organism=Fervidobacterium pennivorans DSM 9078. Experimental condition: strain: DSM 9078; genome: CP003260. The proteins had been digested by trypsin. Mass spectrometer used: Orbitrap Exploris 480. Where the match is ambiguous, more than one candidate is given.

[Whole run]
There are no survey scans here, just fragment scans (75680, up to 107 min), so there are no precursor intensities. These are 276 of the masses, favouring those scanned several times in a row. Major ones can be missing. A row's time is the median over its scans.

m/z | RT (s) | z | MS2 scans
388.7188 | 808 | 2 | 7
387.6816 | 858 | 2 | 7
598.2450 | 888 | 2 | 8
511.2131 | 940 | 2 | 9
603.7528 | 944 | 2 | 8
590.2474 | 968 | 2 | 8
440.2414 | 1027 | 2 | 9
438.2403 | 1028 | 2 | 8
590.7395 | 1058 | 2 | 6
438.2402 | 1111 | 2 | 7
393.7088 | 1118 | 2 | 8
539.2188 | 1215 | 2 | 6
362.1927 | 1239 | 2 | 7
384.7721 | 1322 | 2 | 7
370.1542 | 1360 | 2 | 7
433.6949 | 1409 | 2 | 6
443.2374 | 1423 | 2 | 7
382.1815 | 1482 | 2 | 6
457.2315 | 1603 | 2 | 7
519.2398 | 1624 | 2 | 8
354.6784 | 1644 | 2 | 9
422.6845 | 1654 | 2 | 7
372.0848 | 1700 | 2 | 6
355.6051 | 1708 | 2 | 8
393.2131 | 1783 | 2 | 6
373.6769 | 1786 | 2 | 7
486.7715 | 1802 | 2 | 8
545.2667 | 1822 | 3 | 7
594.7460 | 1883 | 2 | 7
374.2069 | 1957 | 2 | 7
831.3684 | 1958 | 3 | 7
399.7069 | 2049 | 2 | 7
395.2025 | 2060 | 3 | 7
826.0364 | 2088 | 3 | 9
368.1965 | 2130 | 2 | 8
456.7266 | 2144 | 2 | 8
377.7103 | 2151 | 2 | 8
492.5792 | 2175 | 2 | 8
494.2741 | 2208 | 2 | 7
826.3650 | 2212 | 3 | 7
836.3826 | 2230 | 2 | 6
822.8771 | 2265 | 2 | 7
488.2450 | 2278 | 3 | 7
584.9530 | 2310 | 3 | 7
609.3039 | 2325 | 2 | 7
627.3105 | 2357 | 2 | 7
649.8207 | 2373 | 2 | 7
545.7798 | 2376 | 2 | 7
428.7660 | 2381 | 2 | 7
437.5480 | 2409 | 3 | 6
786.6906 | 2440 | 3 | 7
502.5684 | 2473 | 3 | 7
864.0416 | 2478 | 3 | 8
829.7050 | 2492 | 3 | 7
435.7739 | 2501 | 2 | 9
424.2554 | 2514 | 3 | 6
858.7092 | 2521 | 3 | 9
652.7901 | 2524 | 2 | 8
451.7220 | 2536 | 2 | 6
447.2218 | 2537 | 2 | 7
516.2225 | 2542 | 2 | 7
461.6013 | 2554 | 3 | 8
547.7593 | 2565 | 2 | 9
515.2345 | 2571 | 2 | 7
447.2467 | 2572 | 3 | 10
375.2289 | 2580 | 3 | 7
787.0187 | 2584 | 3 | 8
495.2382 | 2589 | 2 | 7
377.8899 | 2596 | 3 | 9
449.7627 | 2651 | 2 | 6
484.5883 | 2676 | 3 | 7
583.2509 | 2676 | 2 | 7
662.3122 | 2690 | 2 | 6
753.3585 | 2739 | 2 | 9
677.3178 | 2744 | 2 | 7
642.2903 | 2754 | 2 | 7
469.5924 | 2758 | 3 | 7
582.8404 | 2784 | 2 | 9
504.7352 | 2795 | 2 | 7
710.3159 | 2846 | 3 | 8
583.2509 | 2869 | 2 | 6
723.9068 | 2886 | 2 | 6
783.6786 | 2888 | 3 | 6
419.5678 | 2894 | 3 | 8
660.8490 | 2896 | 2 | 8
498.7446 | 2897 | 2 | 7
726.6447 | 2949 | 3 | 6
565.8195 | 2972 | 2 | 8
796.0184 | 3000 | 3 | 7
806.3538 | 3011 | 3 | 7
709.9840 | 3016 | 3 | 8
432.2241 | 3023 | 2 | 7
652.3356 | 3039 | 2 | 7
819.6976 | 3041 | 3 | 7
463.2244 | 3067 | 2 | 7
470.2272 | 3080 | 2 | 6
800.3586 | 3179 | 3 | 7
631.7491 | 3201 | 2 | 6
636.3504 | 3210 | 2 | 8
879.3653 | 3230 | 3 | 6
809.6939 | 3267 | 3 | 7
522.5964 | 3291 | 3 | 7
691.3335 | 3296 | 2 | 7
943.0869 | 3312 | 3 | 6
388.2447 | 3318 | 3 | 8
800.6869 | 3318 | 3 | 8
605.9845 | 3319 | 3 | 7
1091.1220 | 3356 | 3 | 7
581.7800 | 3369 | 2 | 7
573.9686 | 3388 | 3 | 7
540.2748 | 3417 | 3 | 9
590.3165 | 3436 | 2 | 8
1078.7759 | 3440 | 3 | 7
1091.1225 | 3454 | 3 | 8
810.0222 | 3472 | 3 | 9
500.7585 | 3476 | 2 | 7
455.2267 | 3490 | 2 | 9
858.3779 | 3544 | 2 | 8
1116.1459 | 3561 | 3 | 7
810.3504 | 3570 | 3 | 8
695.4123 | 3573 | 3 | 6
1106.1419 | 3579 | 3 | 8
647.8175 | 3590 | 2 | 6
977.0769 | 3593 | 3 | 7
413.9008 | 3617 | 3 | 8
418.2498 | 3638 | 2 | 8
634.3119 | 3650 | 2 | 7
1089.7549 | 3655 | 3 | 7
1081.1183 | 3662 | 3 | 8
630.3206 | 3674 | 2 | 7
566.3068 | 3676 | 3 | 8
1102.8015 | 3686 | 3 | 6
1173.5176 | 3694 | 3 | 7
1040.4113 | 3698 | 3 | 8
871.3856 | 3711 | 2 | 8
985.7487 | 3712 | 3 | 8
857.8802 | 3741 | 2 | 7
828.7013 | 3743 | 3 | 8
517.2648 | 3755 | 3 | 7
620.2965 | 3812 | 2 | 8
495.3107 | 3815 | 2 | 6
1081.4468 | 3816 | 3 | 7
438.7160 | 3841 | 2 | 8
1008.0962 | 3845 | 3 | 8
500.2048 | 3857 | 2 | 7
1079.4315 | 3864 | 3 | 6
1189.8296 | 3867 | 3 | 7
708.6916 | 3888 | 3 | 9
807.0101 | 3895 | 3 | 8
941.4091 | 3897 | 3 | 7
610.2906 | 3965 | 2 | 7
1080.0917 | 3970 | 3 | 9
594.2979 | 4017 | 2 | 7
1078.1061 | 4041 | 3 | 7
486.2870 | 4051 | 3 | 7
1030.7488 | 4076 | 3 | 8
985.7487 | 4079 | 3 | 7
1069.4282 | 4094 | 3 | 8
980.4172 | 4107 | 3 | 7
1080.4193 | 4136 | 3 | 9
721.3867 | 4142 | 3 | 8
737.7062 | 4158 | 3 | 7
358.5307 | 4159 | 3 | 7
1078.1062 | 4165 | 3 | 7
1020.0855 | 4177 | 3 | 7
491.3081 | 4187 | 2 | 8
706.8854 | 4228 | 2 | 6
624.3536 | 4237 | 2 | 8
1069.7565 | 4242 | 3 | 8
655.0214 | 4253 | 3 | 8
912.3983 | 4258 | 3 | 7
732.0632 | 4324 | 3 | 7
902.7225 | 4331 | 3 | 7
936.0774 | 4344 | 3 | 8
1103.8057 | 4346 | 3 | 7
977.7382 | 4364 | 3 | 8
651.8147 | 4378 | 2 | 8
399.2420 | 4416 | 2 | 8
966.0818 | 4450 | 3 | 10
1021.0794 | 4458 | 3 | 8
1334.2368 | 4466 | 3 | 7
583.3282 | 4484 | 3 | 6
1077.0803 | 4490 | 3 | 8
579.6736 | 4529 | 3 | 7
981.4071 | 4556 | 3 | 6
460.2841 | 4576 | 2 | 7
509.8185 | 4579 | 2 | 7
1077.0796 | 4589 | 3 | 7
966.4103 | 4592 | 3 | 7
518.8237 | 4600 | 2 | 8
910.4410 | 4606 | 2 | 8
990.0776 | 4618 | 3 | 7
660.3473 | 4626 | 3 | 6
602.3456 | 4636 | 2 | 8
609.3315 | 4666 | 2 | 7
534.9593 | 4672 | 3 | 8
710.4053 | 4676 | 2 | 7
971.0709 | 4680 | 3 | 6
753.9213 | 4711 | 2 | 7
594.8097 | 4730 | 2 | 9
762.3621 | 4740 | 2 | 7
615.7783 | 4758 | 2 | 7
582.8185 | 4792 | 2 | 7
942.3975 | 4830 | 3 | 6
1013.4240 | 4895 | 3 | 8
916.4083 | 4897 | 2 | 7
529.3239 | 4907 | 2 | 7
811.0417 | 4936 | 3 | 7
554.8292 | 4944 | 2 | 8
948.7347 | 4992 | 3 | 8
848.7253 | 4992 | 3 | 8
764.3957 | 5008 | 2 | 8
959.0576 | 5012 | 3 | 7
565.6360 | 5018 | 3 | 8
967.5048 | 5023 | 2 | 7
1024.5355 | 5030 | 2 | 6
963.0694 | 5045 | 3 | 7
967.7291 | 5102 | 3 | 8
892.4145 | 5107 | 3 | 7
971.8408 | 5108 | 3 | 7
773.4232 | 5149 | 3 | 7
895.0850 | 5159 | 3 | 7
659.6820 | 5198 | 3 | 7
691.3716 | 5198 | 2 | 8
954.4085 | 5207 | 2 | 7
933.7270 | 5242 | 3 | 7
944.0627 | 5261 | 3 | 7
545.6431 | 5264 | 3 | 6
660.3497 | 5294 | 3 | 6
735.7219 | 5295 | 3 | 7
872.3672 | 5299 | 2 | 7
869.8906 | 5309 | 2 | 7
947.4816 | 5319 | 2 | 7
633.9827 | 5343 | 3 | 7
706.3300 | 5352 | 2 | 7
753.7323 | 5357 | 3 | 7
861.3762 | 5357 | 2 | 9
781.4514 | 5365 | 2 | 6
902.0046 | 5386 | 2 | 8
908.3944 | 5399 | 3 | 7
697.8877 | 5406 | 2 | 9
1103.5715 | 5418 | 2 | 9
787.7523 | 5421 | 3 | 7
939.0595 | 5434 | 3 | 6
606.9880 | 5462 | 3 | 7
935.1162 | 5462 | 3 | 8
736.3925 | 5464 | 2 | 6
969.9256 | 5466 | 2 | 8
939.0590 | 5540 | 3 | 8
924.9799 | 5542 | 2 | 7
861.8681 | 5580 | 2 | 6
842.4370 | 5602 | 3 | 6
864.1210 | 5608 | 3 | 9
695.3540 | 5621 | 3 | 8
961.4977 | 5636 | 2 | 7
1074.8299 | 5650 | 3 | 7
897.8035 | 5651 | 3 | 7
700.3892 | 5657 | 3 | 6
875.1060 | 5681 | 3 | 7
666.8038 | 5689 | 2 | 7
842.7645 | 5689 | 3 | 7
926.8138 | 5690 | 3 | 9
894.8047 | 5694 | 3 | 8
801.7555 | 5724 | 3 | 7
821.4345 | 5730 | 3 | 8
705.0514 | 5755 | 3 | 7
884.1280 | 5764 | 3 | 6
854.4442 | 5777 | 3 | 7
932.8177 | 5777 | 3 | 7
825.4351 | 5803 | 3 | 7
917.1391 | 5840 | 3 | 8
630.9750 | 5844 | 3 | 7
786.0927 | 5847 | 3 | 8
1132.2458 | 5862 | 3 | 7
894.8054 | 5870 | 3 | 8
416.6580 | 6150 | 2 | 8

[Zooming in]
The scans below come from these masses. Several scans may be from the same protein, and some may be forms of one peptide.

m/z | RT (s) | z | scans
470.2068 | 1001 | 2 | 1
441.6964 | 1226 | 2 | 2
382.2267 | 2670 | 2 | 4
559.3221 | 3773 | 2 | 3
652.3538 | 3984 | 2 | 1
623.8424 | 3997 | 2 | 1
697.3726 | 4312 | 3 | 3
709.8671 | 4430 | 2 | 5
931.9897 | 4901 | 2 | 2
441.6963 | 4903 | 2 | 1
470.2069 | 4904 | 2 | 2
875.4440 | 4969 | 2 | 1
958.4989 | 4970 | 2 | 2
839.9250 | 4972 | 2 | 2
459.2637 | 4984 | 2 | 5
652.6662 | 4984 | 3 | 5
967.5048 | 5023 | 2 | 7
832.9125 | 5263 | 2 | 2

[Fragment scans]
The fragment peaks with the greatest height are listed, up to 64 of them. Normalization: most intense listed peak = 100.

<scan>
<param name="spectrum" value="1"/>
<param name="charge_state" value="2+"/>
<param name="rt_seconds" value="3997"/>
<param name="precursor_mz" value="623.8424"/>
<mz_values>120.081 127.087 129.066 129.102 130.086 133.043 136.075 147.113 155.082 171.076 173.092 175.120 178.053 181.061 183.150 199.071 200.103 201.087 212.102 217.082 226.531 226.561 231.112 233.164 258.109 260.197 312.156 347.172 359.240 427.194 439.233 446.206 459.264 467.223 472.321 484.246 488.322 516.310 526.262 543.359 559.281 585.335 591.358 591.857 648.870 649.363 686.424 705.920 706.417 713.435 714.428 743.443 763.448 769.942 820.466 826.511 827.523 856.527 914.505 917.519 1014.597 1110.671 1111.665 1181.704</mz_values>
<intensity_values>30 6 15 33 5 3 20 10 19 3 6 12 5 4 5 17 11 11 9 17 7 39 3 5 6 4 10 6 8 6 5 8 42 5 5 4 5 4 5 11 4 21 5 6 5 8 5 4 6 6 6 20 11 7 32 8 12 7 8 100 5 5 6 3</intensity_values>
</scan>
Shortlist: {"ESIPGGYAIALR": 0.99}
Protein: Fervidolysin (fls, Q93LQ6)
Fragment ions:
127.087  int. PG-CO
136.075  imm. Y
155.082  int. PG
175.120  y1
199.071  b2-H2O
212.102  int. PGG
217.082  b2
312.156  b3-H2O
359.240  y3
446.206  int. PGGYA
459.264  y9^2+
472.321  y4
484.246  b5
543.359  y5
706.417  y6
763.448  y7
820.466  y8
917.519  y9

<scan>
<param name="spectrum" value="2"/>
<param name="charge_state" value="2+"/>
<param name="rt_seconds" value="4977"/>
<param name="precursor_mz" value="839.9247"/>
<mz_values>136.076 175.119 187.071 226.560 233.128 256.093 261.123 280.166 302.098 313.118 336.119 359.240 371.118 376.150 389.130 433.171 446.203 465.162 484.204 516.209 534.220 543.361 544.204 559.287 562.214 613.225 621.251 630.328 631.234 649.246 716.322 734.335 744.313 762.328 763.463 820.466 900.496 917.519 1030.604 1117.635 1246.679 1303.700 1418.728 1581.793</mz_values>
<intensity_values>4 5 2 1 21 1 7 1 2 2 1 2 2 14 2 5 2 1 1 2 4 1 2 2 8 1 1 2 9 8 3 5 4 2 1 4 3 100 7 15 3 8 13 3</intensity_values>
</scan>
Against scan 1, the neutral mass is about 432.16 Da heavier. Recurring here: scan 1's y1, y3, y5, y8 and y9. Moved by the same mass: that scan's b2 to 649.246 (b6 here).
Shortlist: {"PYDGESIPGGYAIALR": 0.99}
Protein: Fervidolysin (fls, Q93LQ6)
Fragment ions:
136.076  imm. Y
175.119  y1
187.071  int. GE
233.128  a2
261.123  b2
302.098  int. DGE
336.119  int. YDG
359.240  y3
376.150  b3
389.130  int. DGES
433.171  b4
446.203  int. PGGYA
465.162  int. YDGE
534.220  a5
543.361  y5
544.204  b5-H2O
559.287  int. PGGYAI
562.214  b5
621.251  a6
631.234  b6-H2O
649.246  b6
734.335  a7
744.313  b7-H2O
762.328  b7
820.466  y8
900.496  y9-NH3
917.519  y9
1030.604  y10
1117.635  y11
1246.679  y12
1303.700  y13
1418.728  y14
1581.793  y15

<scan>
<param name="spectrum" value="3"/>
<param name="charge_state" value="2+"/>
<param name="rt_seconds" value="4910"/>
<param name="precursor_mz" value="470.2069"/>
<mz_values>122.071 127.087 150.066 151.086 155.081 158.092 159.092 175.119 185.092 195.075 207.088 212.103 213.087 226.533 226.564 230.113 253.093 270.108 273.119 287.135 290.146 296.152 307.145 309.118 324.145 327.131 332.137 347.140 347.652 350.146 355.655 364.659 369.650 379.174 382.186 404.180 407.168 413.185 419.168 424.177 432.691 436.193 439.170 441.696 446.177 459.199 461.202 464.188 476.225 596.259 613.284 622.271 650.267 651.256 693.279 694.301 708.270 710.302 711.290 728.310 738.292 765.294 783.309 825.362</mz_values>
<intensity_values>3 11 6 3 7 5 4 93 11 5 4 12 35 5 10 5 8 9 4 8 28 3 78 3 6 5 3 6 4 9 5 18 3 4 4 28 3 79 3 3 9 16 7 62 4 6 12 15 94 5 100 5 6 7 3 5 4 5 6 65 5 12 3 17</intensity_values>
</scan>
Shortlist: {"GGPDHWDR": 0.99}
Protein: Fervidolysin (fls, Q93LQ6)
Fragment ions:
127.087  int. GP-CO
155.081  int. GP
158.092  y1-NH3
159.092  imm. W
175.119  y1
185.092  int. PD-CO
212.103  b3
213.087  int. PD
253.093  int. DH
270.108  int. GPD
273.119  y2-NH3
290.146  y2
296.152  int. HW-CO
307.145  y4^2+
309.118  b4-H2O
324.145  int. HW
327.131  b4
350.146  int. PDH
355.655  y5-H2O^2+
364.659  y5^2+
404.180  y6-H2O^2+
407.168  int. GPDH
413.185  y6^2+
432.691  y7-H2O^2+
436.193  a5
439.170  int. DHW
441.696  y7^2+
446.177  b5-H2O
459.199  y3-NH3
461.202  precursor-H2O^2+
464.188  b5
476.225  y3
596.259  y4-NH3
613.284  y4
622.271  a6
650.267  b6
651.256  int. PDHWD
710.302  y5-H2O
711.290  y5-NH3
728.310  y5
765.294  b7
825.362  y6

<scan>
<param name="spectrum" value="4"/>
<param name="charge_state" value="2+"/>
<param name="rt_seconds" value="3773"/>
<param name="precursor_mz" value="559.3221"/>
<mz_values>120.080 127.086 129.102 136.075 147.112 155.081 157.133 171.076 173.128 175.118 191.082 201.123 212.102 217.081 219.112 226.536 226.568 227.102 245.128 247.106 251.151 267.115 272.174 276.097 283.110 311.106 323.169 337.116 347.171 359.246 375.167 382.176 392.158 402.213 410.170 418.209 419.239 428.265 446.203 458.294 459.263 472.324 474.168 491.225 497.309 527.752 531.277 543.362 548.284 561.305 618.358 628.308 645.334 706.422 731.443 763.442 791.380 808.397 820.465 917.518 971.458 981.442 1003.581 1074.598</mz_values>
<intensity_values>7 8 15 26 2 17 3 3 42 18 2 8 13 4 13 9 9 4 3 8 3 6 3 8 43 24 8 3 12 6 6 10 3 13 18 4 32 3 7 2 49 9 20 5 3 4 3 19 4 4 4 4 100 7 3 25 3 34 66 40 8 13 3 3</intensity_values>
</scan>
Against scan 1, the neutral mass is about 129.04 Da lighter. Shared peaks include that scan's y1, y4, y5, y6, y7, y8, y9 and y9^2+.
Shortlist: {"SIPGGYAIALR": 0.99}
Protein: Fervidolysin (fls, Q93LQ6)
Fragment ions:
136.075  imm. Y
173.128  a2
175.118  y1
201.123  b2
212.102  int. PGG
375.167  int. PGGY
446.203  int. PGGYA
459.263  y9^2+
472.324  y4
543.362  y5
628.308  b7-H2O
706.422  y6
763.442  y7
820.465  y8
917.518  y9

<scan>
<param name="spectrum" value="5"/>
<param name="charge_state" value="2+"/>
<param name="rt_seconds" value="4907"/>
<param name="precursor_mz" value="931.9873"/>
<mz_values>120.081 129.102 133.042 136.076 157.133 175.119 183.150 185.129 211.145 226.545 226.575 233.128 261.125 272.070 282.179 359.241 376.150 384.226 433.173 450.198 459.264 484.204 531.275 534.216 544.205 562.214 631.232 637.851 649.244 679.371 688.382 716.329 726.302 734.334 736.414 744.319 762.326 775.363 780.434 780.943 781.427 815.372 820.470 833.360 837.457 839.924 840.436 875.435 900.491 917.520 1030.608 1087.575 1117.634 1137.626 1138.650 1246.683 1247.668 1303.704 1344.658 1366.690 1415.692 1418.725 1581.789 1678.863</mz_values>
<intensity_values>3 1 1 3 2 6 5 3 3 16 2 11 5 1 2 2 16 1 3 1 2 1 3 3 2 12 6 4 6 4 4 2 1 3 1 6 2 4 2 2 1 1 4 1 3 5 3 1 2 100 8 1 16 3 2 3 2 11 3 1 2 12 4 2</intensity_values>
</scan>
Compared with scan 2, this peptide measures about 184.13 Da heavier. The peaks in common include scan 2's y8, y9, y10, y11, y12, y13, y14 and y15. Moved by the same mass: scan 2's b6 to 833.360 (b8 here).
Shortlist: {"LAPYDGESIPGGYAIALR": 0.99}
Protein: Fervidolysin (fls, Q93LQ6)
Fragment ions:
136.076  imm. Y
157.133  a2
175.119  y1
183.150  int. IP-CO
185.129  b2
211.145  int. IP
233.128  int. PY-CO
261.125  int. PY
282.179  b3
359.241  y3
376.150  int. PYD
433.173  int. PYDG
459.264  y9^2+
562.214  int. PYDGE
649.244  int. PYDGES
815.372  b8-H2O
820.470  y8
833.360  b8
839.924  y16^2+
875.435  y17^2+
900.491  y9-NH3
917.520  y9
1030.608  y10
1117.634  y11
1246.683  y12
1303.704  y13
1418.725  y14
1581.789  y15
1678.863  y16

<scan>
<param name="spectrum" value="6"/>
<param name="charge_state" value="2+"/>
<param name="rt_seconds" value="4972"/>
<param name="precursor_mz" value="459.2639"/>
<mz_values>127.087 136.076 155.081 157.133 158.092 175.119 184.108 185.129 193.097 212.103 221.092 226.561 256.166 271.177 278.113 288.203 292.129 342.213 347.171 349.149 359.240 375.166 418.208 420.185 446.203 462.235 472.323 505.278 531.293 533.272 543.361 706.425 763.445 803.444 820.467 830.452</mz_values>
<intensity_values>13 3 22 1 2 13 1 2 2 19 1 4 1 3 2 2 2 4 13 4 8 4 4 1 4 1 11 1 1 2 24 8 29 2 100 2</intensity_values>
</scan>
Relative to scan 4, the neutral mass is about 200.12 Da lighter. The peaks in common include scan 4's y1, y4, y5, y6, y7 and y8.
Shortlist: {"PGGYAIALR": 0.99}
Protein: Fervidolysin (fls, Q93LQ6)
Fragment ions:
127.087  a2
136.076  imm. Y
155.081  b2
157.133  int. AI-CO
158.092  y1-NH3
175.119  y1
184.108  a3
185.129  int. AI
193.097  int. GY-CO
212.103  b3
221.092  int. GY
256.166  int. AIA
271.177  y2-NH3
278.113  int. GGY
288.203  y2
292.129  int. GYA
342.213  y3-NH3
347.171  a4
349.149  int. GGYA
359.240  y3
375.166  b4
418.208  a5
446.203  b5
472.323  y4
543.361  y5
706.425  y6
763.445  y7
803.444  y8-NH3
820.467  y8

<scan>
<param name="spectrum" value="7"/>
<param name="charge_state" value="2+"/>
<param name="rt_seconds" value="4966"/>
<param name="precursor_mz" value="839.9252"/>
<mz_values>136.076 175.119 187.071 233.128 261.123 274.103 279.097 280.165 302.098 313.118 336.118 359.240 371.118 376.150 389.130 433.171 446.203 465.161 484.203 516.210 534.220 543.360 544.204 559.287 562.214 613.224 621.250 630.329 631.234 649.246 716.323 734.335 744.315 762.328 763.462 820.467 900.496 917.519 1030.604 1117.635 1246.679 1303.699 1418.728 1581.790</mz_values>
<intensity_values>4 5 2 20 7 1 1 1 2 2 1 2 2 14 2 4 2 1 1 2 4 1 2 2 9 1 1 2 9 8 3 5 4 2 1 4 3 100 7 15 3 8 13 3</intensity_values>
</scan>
Same precursor as scan 2 and at about the same time. The peaks in common include that scan's y8, y9, y10, y11, y12, y13, y14 and y15.
Shortlist: {"PYDGESIPGGYAIALR": 0.99}
Protein: Fervidolysin (fls, Q93LQ6)
Fragment ions:
136.076  imm. Y
175.119  y1
187.071  int. GE
233.128  a2
261.123  b2
274.103  int. GES
279.097  int. YD
302.098  int. DGE
336.118  int. YDG
359.240  y3
376.150  b3
389.130  int. DGES
433.171  b4
446.203  int. PGGYA
465.161  int. YDGE
534.220  a5
543.360  y5
544.204  b5-H2O
559.287  int. PGGYAI
562.214  b5
621.250  a6
631.234  b6-H2O
649.246  b6
734.335  a7
744.315  b7-H2O
762.328  b7
820.467  y8
900.496  y9-NH3
917.519  y9
1030.604  y10
1117.635  y11
1246.679  y12
1303.699  y13
1418.728  y14
1581.790  y15

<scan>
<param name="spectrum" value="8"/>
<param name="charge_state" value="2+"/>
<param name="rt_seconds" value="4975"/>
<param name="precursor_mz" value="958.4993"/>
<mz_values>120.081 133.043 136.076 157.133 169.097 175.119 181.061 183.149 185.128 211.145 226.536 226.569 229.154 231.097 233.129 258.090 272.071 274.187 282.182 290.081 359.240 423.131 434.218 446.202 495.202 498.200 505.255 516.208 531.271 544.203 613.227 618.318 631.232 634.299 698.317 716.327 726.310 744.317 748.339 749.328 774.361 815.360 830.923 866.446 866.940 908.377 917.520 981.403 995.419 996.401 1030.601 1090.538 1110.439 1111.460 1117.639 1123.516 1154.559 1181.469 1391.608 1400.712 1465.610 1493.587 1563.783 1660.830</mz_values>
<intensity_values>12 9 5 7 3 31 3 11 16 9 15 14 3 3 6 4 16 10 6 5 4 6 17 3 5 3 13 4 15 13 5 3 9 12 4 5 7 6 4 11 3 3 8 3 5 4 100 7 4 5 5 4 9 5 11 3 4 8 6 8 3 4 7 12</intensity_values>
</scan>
Shortlist: {"ALAPYD[-18.0106]GESIPGGYAIALR": 0.50, "ALAPYDGE[-18.0106]SIPGGYAIALR": 0.40}
Protein: Fervidolysin (fls, Q93LQ6)
Fragment ions for the leading candidate:
136.076  imm. Y
157.133  a2
175.119  y1
185.128  b2
282.182  int. LAP
359.240  y3
446.202  int. PGGYA
544.203  int. PYD[-18.0106]GE
631.232  int. PYD[-18.0106]GES
830.923  y16^2+
866.446  y17^2+
917.520  y9
1030.601  y10
1117.639  y11
1400.712  y14
1563.783  y15
1660.830  y16

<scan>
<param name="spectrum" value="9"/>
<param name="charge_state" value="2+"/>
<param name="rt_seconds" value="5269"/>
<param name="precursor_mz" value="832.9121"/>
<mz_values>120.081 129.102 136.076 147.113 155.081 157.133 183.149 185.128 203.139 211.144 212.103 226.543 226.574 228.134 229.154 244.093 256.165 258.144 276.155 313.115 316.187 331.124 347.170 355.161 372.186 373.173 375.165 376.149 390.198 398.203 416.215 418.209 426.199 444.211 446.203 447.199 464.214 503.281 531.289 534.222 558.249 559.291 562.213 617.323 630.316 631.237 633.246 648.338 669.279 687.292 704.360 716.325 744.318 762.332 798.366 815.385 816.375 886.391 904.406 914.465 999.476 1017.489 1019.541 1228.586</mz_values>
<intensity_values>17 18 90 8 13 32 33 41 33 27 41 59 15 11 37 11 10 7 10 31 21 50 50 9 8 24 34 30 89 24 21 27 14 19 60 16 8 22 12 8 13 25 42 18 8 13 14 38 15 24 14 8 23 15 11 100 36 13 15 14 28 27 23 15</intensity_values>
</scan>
Shortlist: {"ALAPYDGESIPGGYAIA": 0.90}
Protein: Fervidolysin (fls, Q93LQ6)
Fragment ions:
136.076  imm. Y
157.133  a2
185.128  b2
203.139  y2
212.103  int. PGG
256.165  b3
375.165  int. PGGY
376.149  int. PYD
446.203  int. PGGYA
559.291  int. PGGYAI
562.213  int. PYDGE
648.338  y7
886.391  b9-H2O
904.406  b9
999.476  b10-H2O
1017.489  b10
1228.586  b13

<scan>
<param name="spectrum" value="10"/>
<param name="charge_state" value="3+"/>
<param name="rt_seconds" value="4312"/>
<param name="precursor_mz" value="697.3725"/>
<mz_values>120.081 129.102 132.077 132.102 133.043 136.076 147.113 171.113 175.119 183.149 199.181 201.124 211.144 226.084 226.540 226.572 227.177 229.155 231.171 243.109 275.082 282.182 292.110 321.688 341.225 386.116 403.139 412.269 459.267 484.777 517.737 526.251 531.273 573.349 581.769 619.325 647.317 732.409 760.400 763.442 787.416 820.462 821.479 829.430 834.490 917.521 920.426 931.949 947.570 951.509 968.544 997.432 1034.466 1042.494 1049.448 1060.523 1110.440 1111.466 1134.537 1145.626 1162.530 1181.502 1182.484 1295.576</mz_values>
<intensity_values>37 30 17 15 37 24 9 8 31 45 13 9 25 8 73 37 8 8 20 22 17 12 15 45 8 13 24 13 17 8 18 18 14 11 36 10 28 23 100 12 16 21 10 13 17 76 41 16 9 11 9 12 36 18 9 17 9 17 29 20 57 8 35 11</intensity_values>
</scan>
Relative to scan 5, this peptide measures about 227.14 Da heavier. Shared peaks include that scan's y1, y8, y9 and y9^2+. Moved by the same mass: that scan's b2 to 412.269 (b4 here).
Shortlist: {"RALAPYDGESIPGGYAIALR": 0.90}
Protein: Fervidolysin (fls, Q93LQ6)
Fragment ions:
136.076  imm. Y
175.119  y1
341.225  b3
412.269  b4
459.267  y9^2+
763.442  y7
787.416  b7
820.462  y8
917.521  y9
1042.494  b10-H2O
1060.523  b10

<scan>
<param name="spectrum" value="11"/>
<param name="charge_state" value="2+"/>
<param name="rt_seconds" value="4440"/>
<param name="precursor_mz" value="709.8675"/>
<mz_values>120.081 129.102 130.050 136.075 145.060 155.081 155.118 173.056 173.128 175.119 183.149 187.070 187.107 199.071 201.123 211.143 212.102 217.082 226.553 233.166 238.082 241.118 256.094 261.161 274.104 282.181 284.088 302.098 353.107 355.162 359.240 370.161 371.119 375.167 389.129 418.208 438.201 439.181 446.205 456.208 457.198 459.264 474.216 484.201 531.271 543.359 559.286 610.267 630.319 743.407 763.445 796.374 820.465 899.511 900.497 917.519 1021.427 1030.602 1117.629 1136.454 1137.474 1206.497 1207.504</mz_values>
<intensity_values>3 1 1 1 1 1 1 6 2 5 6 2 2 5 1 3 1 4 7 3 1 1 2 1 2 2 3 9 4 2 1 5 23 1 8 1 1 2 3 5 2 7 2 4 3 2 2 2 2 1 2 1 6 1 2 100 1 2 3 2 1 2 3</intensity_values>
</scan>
Relative to scan 1, this peptide measures about 172.05 Da heavier. Shared peaks include scan 1's y1, y3, y5, y7, y8, y9 and y9^2+. Moved by the same mass: that scan's b2 to 389.129 (b4 here).
Shortlist: {"DGESIPGGYAIALR": 0.99}
Protein: Fervidolysin (fls, Q93LQ6)
Fragment ions:
136.075  imm. Y
145.060  a2
155.081  int. PG
173.056  b2
173.128  int. SI-CO
175.119  y1
183.149  int. IP-CO
187.070  int. GE
199.071  int. ES-H2O
201.123  int. SI
211.143  int. IP
212.102  int. PGG
217.082  int. ES
274.104  a3
284.088  b3-H2O
302.098  b3
359.240  y3
371.119  b4-H2O
375.167  int. PGGY
389.129  b4
446.205  int. PGGYA
459.264  y9^2+
484.201  b5-H2O
543.359  y5
559.286  int. PGGYAI
763.445  y7
820.465  y8
900.497  y9-NH3
917.519  y9
1030.602  y10
1117.629  y11

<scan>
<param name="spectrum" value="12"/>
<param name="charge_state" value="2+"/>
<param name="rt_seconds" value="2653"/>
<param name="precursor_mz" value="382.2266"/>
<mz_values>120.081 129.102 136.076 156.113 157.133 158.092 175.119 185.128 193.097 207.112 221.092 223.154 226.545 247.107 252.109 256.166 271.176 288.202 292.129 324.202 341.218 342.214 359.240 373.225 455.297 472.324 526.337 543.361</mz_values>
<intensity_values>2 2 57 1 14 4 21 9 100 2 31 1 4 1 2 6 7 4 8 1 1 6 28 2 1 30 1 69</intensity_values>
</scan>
Compared with scan 6, the neutral mass is about 154.07 Da lighter. Recurring here: scan 6's y1, y2, y3, y4 and y5. Shifted by that mass: that scan's b4 to 221.092 (b2 here), b5 to 292.129 (b3 here).
Shortlist: {"GYAIALR": 0.99}
Protein: Fervidolysin (fls, Q93LQ6)
Fragment ions:
136.076  imm. Y
157.133  int. AI-CO
158.092  y1-NH3
175.119  y1
185.128  int. AI
193.097  a2
221.092  b2
256.166  int. AIA
271.176  y2-NH3
288.202  y2
292.129  b3
342.214  y3-NH3
359.240  y3
373.225  precursor-H2O^2+
455.297  y4-NH3
472.324  y4
526.337  y5-NH3
543.361  y5

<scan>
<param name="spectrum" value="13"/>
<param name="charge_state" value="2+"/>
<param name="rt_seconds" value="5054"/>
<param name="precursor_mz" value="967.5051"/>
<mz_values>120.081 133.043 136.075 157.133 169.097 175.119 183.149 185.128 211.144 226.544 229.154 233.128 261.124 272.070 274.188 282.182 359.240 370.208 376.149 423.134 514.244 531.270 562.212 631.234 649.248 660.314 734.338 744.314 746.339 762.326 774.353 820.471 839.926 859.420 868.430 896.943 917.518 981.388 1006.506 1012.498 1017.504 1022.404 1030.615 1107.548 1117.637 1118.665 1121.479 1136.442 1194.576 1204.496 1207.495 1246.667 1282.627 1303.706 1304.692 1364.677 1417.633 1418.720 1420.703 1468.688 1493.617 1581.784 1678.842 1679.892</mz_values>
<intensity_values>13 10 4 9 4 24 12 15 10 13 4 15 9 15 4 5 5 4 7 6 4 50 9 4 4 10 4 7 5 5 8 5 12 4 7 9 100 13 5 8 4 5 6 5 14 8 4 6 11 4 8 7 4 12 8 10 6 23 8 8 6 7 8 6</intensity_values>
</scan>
Compared with scan 5, the neutral mass is about 71.04 Da heavier. Recurring here: that scan's y10, y11, y12, y13, y14, y15, y16 and y16^2+.
Shortlist: {"ALAPYDGESIPGGYAIALR": 0.99}
Protein: Fervidolysin (fls, Q93LQ6)
Fragment ions:
136.075  imm. Y
157.133  a2
175.119  y1
185.128  b2
282.182  int. LAP
359.240  y3
376.149  int. PYD
562.212  int. PYDGE
649.248  int. PYDGES
820.471  y8
839.926  y16^2+
917.518  y9
1017.504  b10
1030.615  y10
1117.637  y11
1246.667  y12
1303.706  y13
1418.720  y14
1581.784  y15
1678.842  y16

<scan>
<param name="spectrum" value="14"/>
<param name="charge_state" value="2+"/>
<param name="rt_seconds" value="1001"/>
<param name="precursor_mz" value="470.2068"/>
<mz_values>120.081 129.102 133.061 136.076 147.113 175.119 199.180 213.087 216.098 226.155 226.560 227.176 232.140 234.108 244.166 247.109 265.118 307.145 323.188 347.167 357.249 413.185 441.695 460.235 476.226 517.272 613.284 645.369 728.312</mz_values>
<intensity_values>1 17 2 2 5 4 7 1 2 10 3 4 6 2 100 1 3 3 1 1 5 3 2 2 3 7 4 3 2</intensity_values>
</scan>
Same precursor as scan 3, but 65 min earlier. The peaks in common include that scan's y1, y3, y4, y4^2+, y5, y6^2+ and y7^2+.
Shortlist: {"GGPDHWDR": 0.90}
Protein: Fervidolysin (fls, Q93LQ6)
Fragment ions:
175.119  y1
307.145  y4^2+
413.185  y6^2+
441.695  y7^2+
476.226  y3
613.284  y4
728.312  y5

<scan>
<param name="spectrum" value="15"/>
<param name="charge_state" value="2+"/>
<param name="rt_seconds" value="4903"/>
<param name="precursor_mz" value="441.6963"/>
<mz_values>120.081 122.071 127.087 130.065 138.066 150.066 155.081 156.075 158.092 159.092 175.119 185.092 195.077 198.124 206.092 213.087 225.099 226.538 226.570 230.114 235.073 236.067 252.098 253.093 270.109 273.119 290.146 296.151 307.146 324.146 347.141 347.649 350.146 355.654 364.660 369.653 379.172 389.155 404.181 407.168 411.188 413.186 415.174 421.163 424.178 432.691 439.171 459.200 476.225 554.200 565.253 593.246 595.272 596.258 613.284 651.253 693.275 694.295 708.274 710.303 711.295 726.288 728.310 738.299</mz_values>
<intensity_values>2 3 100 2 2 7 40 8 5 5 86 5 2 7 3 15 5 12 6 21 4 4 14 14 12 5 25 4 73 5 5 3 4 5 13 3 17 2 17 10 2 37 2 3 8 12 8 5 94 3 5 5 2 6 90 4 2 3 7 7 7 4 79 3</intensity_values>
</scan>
Relative to scan 14, the neutral mass is about 57.02 Da lighter. The peaks in common include scan 14's y1, y3, y4, y4^2+, y5 and y6^2+.
Shortlist: {"GPDHWDR": 0.99}
Protein: Fervidolysin (fls, Q93LQ6)
Fragment ions:
127.087  a2
155.081  b2
158.092  y1-NH3
159.092  imm. W
175.119  y1
185.092  int. PD-CO
213.087  int. PD
225.099  int. DH-CO
252.098  b3-H2O
253.093  int. DH
270.109  b3
273.119  y2-NH3
290.146  y2
296.151  int. HW-CO
307.146  y4^2+
324.146  int. HW
350.146  int. PDH
355.654  y5-H2O^2+
364.660  y5^2+
379.172  a4
389.155  b4-H2O
404.181  y6-H2O^2+
407.168  b4
413.186  y6^2+
432.691  precursor-H2O^2+
439.171  int. DHW
459.200  y3-NH3
476.225  y3
554.200  int. DHWD
565.253  a5
593.246  b5
595.272  y4-H2O
596.258  y4-NH3
613.284  y4
651.253  int. PDHWD
708.274  b6
710.303  y5-H2O
728.310  y5

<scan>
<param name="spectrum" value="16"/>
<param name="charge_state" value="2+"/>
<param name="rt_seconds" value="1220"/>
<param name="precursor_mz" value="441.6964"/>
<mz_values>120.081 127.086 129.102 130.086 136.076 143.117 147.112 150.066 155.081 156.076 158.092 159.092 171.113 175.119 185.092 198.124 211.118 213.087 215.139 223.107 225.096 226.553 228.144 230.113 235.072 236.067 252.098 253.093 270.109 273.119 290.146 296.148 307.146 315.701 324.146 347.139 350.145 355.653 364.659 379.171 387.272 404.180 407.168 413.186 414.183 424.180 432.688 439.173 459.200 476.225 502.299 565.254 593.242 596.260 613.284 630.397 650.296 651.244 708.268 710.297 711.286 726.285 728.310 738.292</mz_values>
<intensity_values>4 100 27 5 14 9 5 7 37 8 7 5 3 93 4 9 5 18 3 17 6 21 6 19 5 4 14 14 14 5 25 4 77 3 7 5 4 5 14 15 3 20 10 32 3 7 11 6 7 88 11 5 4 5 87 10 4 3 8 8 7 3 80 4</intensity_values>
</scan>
The same precursor as scan 15, but 61 min earlier. The peaks in common include scan 15's y1, y2, y3, y4, y4^2+, y5, y5^2+ and y6^2+.
Shortlist: {"GPDHWDR": 0.99}
Protein: Fervidolysin (fls, Q93LQ6)
Fragment ions:
127.086  a2
155.081  b2
158.092  y1-NH3
159.092  imm. W
175.119  y1
185.092  int. PD-CO
213.087  int. PD
225.096  int. DH-CO
252.098  b3-H2O
253.093  int. DH
270.109  b3
273.119  y2-NH3
290.146  y2
296.148  int. HW-CO
307.146  y4^2+
324.146  int. HW
350.145  int. PDH
355.653  y5-H2O^2+
364.659  y5^2+
379.171  a4
404.180  y6-H2O^2+
407.168  b4
413.186  y6^2+
432.688  precursor-H2O^2+
439.173  int. DHW
459.200  y3-NH3
476.225  y3
565.254  a5
593.242  b5
596.260  y4-NH3
613.284  y4
708.268  b6
710.297  y5-H2O
711.286  y5-NH3
728.310  y5

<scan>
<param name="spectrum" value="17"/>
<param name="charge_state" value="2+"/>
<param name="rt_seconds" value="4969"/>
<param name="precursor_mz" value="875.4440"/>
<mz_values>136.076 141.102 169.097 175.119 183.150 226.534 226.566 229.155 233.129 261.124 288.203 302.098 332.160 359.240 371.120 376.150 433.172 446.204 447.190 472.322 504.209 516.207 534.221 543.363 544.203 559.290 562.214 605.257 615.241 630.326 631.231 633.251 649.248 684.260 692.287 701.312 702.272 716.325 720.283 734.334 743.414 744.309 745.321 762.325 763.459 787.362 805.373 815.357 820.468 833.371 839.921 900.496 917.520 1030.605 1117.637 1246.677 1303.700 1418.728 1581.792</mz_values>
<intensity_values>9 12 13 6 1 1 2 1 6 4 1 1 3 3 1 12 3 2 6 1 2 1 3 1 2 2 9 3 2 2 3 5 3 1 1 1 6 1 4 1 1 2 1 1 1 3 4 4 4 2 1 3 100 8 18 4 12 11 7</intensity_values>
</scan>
Compared with scan 7, this peptide measures about 71.04 Da heavier. Recurring here: scan 7's y8, y9, y10, y11, y12, y13, y14 and y15. Shifted by that mass: that scan's b2 to 332.160 (b3 here), b3 to 447.190 (b4 here), b4 to 504.209 (b5 here), b5 to 633.251 (b6 here), b6 to 720.283 (b7 here).
Shortlist: {"APYDGESIPGGYAIALR": 0.99}
Protein: Fervidolysin (fls, Q93LQ6)
Fragment ions:
136.076  imm. Y
141.102  a2
169.097  b2
175.119  y1
233.129  int. PY-CO
261.124  int. PY
288.203  y2
302.098  int. DGE
332.160  b3
359.240  y3
376.150  int. PYD
433.172  int. PYDG
446.204  int. PGGYA
447.190  b4
472.322  y4
504.209  b5
543.363  y5
559.290  int. PGGYAI
562.214  int. PYDGE
605.257  a6
615.241  b6-H2O
633.251  b6
649.248  int. PYDGES
692.287  a7
702.272  b7-H2O
720.283  b7
805.373  a8
815.357  b8-H2O
820.468  y8
833.371  b8
839.921  y16^2+
900.496  y9-NH3
917.520  y9
1030.605  y10
1117.637  y11
1246.677  y12
1303.700  y13
1418.728  y14
1581.792  y15

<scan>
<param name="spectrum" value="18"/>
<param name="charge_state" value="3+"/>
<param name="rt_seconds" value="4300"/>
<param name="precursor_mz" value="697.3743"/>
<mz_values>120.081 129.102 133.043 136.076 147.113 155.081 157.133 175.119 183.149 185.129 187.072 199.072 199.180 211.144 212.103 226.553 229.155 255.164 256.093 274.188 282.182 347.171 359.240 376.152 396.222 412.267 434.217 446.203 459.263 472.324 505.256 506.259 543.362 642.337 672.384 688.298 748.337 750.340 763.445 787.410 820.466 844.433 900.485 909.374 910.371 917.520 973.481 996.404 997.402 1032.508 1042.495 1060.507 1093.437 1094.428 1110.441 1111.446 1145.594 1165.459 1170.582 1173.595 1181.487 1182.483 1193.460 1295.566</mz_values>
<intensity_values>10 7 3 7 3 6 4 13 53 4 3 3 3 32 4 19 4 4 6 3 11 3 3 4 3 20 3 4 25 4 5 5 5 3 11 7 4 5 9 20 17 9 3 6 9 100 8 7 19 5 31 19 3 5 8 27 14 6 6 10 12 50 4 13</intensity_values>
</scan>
Same precursor as scan 10 and at about the same time. Shared peaks include scan 10's b4, b7, b10, y1, y7, y8, y9 and y9^2+.
Shortlist: {"RALAPYDGESIPGGYAIALR": 0.99}
Protein: Fervidolysin (fls, Q93LQ6)
Fragment ions:
136.076  imm. Y
155.081  int. PG
157.133  int. AL-CO
175.119  y1
183.149  int. IP-CO
185.129  int. AL
187.072  int. GE
211.144  int. IP
212.103  int. PGG
255.164  b5^2+
282.182  int. LAP
359.240  y3
376.152  int. PYD
412.267  b4
446.203  int. PGGYA
459.263  y9^2+
472.324  y4
543.362  y5
672.384  b6
763.445  y7
787.410  b7
820.466  y8
844.433  b8
900.485  y9-NH3
917.520  y9
973.481  b9
1032.508  a10
1042.495  b10-H2O
1060.507  b10
1145.594  a11
1173.595  b11

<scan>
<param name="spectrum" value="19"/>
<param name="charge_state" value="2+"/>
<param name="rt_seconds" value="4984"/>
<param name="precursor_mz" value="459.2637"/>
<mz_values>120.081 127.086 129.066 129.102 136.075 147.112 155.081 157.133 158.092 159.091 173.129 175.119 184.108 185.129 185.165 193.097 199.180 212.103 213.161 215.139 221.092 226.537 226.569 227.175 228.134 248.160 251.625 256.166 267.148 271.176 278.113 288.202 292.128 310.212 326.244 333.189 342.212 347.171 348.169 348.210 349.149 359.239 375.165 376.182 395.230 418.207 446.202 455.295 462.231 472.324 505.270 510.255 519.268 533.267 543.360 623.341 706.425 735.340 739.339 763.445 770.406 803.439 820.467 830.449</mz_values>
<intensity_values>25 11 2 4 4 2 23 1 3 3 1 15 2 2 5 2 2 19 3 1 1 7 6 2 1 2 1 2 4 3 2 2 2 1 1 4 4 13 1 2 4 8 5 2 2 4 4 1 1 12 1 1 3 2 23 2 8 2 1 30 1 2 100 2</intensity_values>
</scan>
The same precursor as scan 6 and at about the same time. Shared peaks include that scan's y1, y2, y3, y4, y5, y6, y7 and y8.
Shortlist: {"PGGYAIALR": 0.99}
Protein: Fervidolysin (fls, Q93LQ6)
Fragment ions:
127.086  a2
136.075  imm. Y
155.081  b2
157.133  int. AI-CO
158.092  y1-NH3
175.119  y1
184.108  a3
185.129  int. AI
193.097  int. GY-CO
212.103  b3
221.092  int. GY
256.166  int. AIA
271.176  y2-NH3
278.113  int. GGY
288.202  y2
292.128  int. GYA
342.212  y3-NH3
347.171  a4
349.149  int. GGYA
359.239  y3
375.165  b4
418.207  a5
446.202  b5
455.295  y4-NH3
472.324  y4
543.360  y5
706.425  y6
763.445  y7
803.439  y8-NH3
820.467  y8

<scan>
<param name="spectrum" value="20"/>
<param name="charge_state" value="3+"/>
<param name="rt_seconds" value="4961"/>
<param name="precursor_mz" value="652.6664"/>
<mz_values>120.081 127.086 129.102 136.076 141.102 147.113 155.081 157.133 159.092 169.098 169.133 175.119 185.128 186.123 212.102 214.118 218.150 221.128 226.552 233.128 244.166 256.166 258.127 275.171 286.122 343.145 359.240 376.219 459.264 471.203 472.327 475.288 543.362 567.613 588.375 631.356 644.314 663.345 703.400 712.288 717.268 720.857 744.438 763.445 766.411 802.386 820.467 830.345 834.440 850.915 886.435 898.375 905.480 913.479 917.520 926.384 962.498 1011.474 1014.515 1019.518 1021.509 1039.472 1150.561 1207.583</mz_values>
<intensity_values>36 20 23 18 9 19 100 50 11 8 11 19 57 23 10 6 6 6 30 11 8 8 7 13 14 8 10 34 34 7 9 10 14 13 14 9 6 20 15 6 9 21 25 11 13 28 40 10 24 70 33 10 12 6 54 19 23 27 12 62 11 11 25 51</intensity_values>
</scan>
Relative to scan 13, the neutral mass is about 21.98 Da heavier. Shared peaks include that scan's b2, y1, y3, y8 and y9. Moved by the same mass, divided by the ion's charge: scan 13's b10 to 1039.472, y16^2+ to 850.915.
Shortlist: {"ALAPYDGESIPGGYAIALR with a sodium ion in place of a proton (+21.982 Da) (unlocalised)": 0.90}
Protein: Fervidolysin (fls, Q93LQ6)
Fragment ions:
136.076  imm. Y
157.133  a2
175.119  y1
185.128  b2
212.102  int. PGG
256.166  b3
359.240  y3
459.264  y9^2+
472.327  y4
543.362  y5
567.613  y16^3+
663.345  y13^2+
720.857  y14^2+
763.445  y7
802.386  y15^2+
820.467  y8
850.915  y16^2+
886.435  y17^2+
917.520  y9
926.384  b9
1011.474  a10
1039.472  b10

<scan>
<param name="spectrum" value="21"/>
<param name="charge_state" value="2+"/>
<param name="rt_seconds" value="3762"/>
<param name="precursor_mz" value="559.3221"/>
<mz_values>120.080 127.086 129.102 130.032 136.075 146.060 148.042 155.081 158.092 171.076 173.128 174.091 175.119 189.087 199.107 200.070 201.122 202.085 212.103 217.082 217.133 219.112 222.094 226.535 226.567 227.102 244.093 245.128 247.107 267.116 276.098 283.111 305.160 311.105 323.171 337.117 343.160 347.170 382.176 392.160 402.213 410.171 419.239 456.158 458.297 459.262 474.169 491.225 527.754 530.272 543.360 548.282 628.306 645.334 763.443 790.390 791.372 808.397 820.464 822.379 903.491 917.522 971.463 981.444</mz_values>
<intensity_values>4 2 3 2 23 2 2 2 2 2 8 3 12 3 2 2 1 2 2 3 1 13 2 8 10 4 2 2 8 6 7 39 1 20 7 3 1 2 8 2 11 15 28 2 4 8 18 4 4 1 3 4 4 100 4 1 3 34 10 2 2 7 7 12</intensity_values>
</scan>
Same precursor as scan 4 and at about the same time. Recurring here: that scan's b2, y1, y5, y7, y8, y9 and y9^2+.
Shortlist: {"SIPGGYAIALR": 0.80, "anything else": 0.20}
Protein: Fervidolysin (fls, Q93LQ6), if the peptide is right
Fragment ions:
136.075  imm. Y
158.092  y1-NH3
173.128  a2
175.119  y1
201.122  b2
459.262  y9^2+
543.360  y5
628.306  b7-H2O
763.443  y7
820.464  y8
917.522  y9

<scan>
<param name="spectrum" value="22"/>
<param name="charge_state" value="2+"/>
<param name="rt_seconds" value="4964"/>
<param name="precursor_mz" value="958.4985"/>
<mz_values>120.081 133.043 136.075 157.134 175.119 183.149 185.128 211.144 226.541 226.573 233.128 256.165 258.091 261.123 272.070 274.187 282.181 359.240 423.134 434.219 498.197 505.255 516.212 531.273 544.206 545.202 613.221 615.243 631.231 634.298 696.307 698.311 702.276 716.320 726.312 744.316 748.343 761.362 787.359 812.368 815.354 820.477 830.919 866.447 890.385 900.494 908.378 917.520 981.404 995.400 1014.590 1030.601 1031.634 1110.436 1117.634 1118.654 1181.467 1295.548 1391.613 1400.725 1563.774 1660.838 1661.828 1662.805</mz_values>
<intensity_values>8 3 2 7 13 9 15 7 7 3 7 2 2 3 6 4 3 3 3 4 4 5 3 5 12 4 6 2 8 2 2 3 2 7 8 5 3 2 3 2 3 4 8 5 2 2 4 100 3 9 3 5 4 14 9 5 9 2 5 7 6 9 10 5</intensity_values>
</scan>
Shortlist: {"ALAPYD[-18.0106]GESIPGGYAIALR": 0.50, "ALAPYDGE[-18.0106]SIPGGYAIALR": 0.40}
Protein: Fervidolysin (fls, Q93LQ6)
Fragment ions for the leading candidate:
136.075  imm. Y
157.134  a2
175.119  y1
183.149  int. IP-CO
185.128  b2
211.144  int. IP
233.128  int. PY-CO
256.165  b3
261.123  int. PY
282.181  int. LAP
359.240  y3
544.206  int. PYD[-18.0106]GE
631.231  int. PYD[-18.0106]GES
830.919  y16^2+
866.447  y17^2+
900.494  y9-NH3
917.520  y9
1030.601  y10
1117.634  y11
1400.725  y14
1563.774  y15
1660.838  y16
1661.828  y16 iso1

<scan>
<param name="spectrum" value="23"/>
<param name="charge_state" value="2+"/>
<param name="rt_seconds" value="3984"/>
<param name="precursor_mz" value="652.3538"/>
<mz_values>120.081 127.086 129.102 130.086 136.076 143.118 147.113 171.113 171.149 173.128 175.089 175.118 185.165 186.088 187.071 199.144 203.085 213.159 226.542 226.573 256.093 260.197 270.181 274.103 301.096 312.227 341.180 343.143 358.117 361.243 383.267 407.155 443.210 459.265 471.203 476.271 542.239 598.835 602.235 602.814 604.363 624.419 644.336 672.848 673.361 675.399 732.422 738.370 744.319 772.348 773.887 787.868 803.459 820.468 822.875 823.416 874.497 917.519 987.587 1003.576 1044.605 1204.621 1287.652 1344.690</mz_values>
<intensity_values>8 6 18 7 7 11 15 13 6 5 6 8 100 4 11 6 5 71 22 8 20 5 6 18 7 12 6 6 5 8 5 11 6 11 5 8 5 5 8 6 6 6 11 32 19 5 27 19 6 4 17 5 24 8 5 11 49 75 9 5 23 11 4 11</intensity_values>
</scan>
Against scan 1, the neutral mass is about 57.02 Da heavier. Shared peaks include that scan's y1, y8, y9 and y9^2+. Shifted by that mass: that scan's b2 to 274.103 (b3 here).
Shortlist: {"GESIPGGYAIALR": 0.85, "anything else": 0.15}
Protein: Fervidolysin (fls, Q93LQ6)
Fragment ions:
136.076  imm. Y
175.118  y1
187.071  b2
256.093  b3-H2O
274.103  b3
459.265  y9^2+
820.468  y8
917.519  y9

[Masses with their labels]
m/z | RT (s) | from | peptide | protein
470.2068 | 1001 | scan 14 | GGPDHWDR | fls
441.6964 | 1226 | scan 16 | GPDHWDR | fls
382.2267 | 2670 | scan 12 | GYAIALR | fls
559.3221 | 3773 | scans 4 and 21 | SIPGGYAIALR | fls
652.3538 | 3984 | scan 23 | GESIPGGYAIALR | fls
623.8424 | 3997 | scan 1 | ESIPGGYAIALR | fls
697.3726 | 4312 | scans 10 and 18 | RALAPYDGESIPGGYAIALR | fls
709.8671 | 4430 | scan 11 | DGESIPGGYAIALR | fls
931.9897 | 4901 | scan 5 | LAPYDGESIPGGYAIALR | fls
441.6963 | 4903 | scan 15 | GPDHWDR | fls
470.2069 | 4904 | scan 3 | GGPDHWDR | fls
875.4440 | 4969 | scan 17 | APYDGESIPGGYAIALR | fls
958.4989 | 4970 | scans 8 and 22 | ALAPYD[-18.0106]GESIPGGYAIALR (site uncertain) | fls
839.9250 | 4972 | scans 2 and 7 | PYDGESIPGGYAIALR | fls
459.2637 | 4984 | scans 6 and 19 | PGGYAIALR | fls
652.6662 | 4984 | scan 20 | ALAPYDGESIPGGYAIALR with a sodium ion in place of a proton (+21.982 Da) (unlocalised) | fls
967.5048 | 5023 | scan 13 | ALAPYDGESIPGGYAIALR | fls
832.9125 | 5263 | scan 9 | ALAPYDGESIPGGYAIA | fls

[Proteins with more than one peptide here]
- Scans 1, 2, 3, 4, 5, 6, 7, 8, 9, 10, 11, 12, 13, 14, 15, 16, 17, 18, 19, 20, 22 and 23: 14 peptides of Fervidolysin (fls, Q93LQ6). These scans cover residues 531-557 of its 699 residues. Scan 21 may belong here too.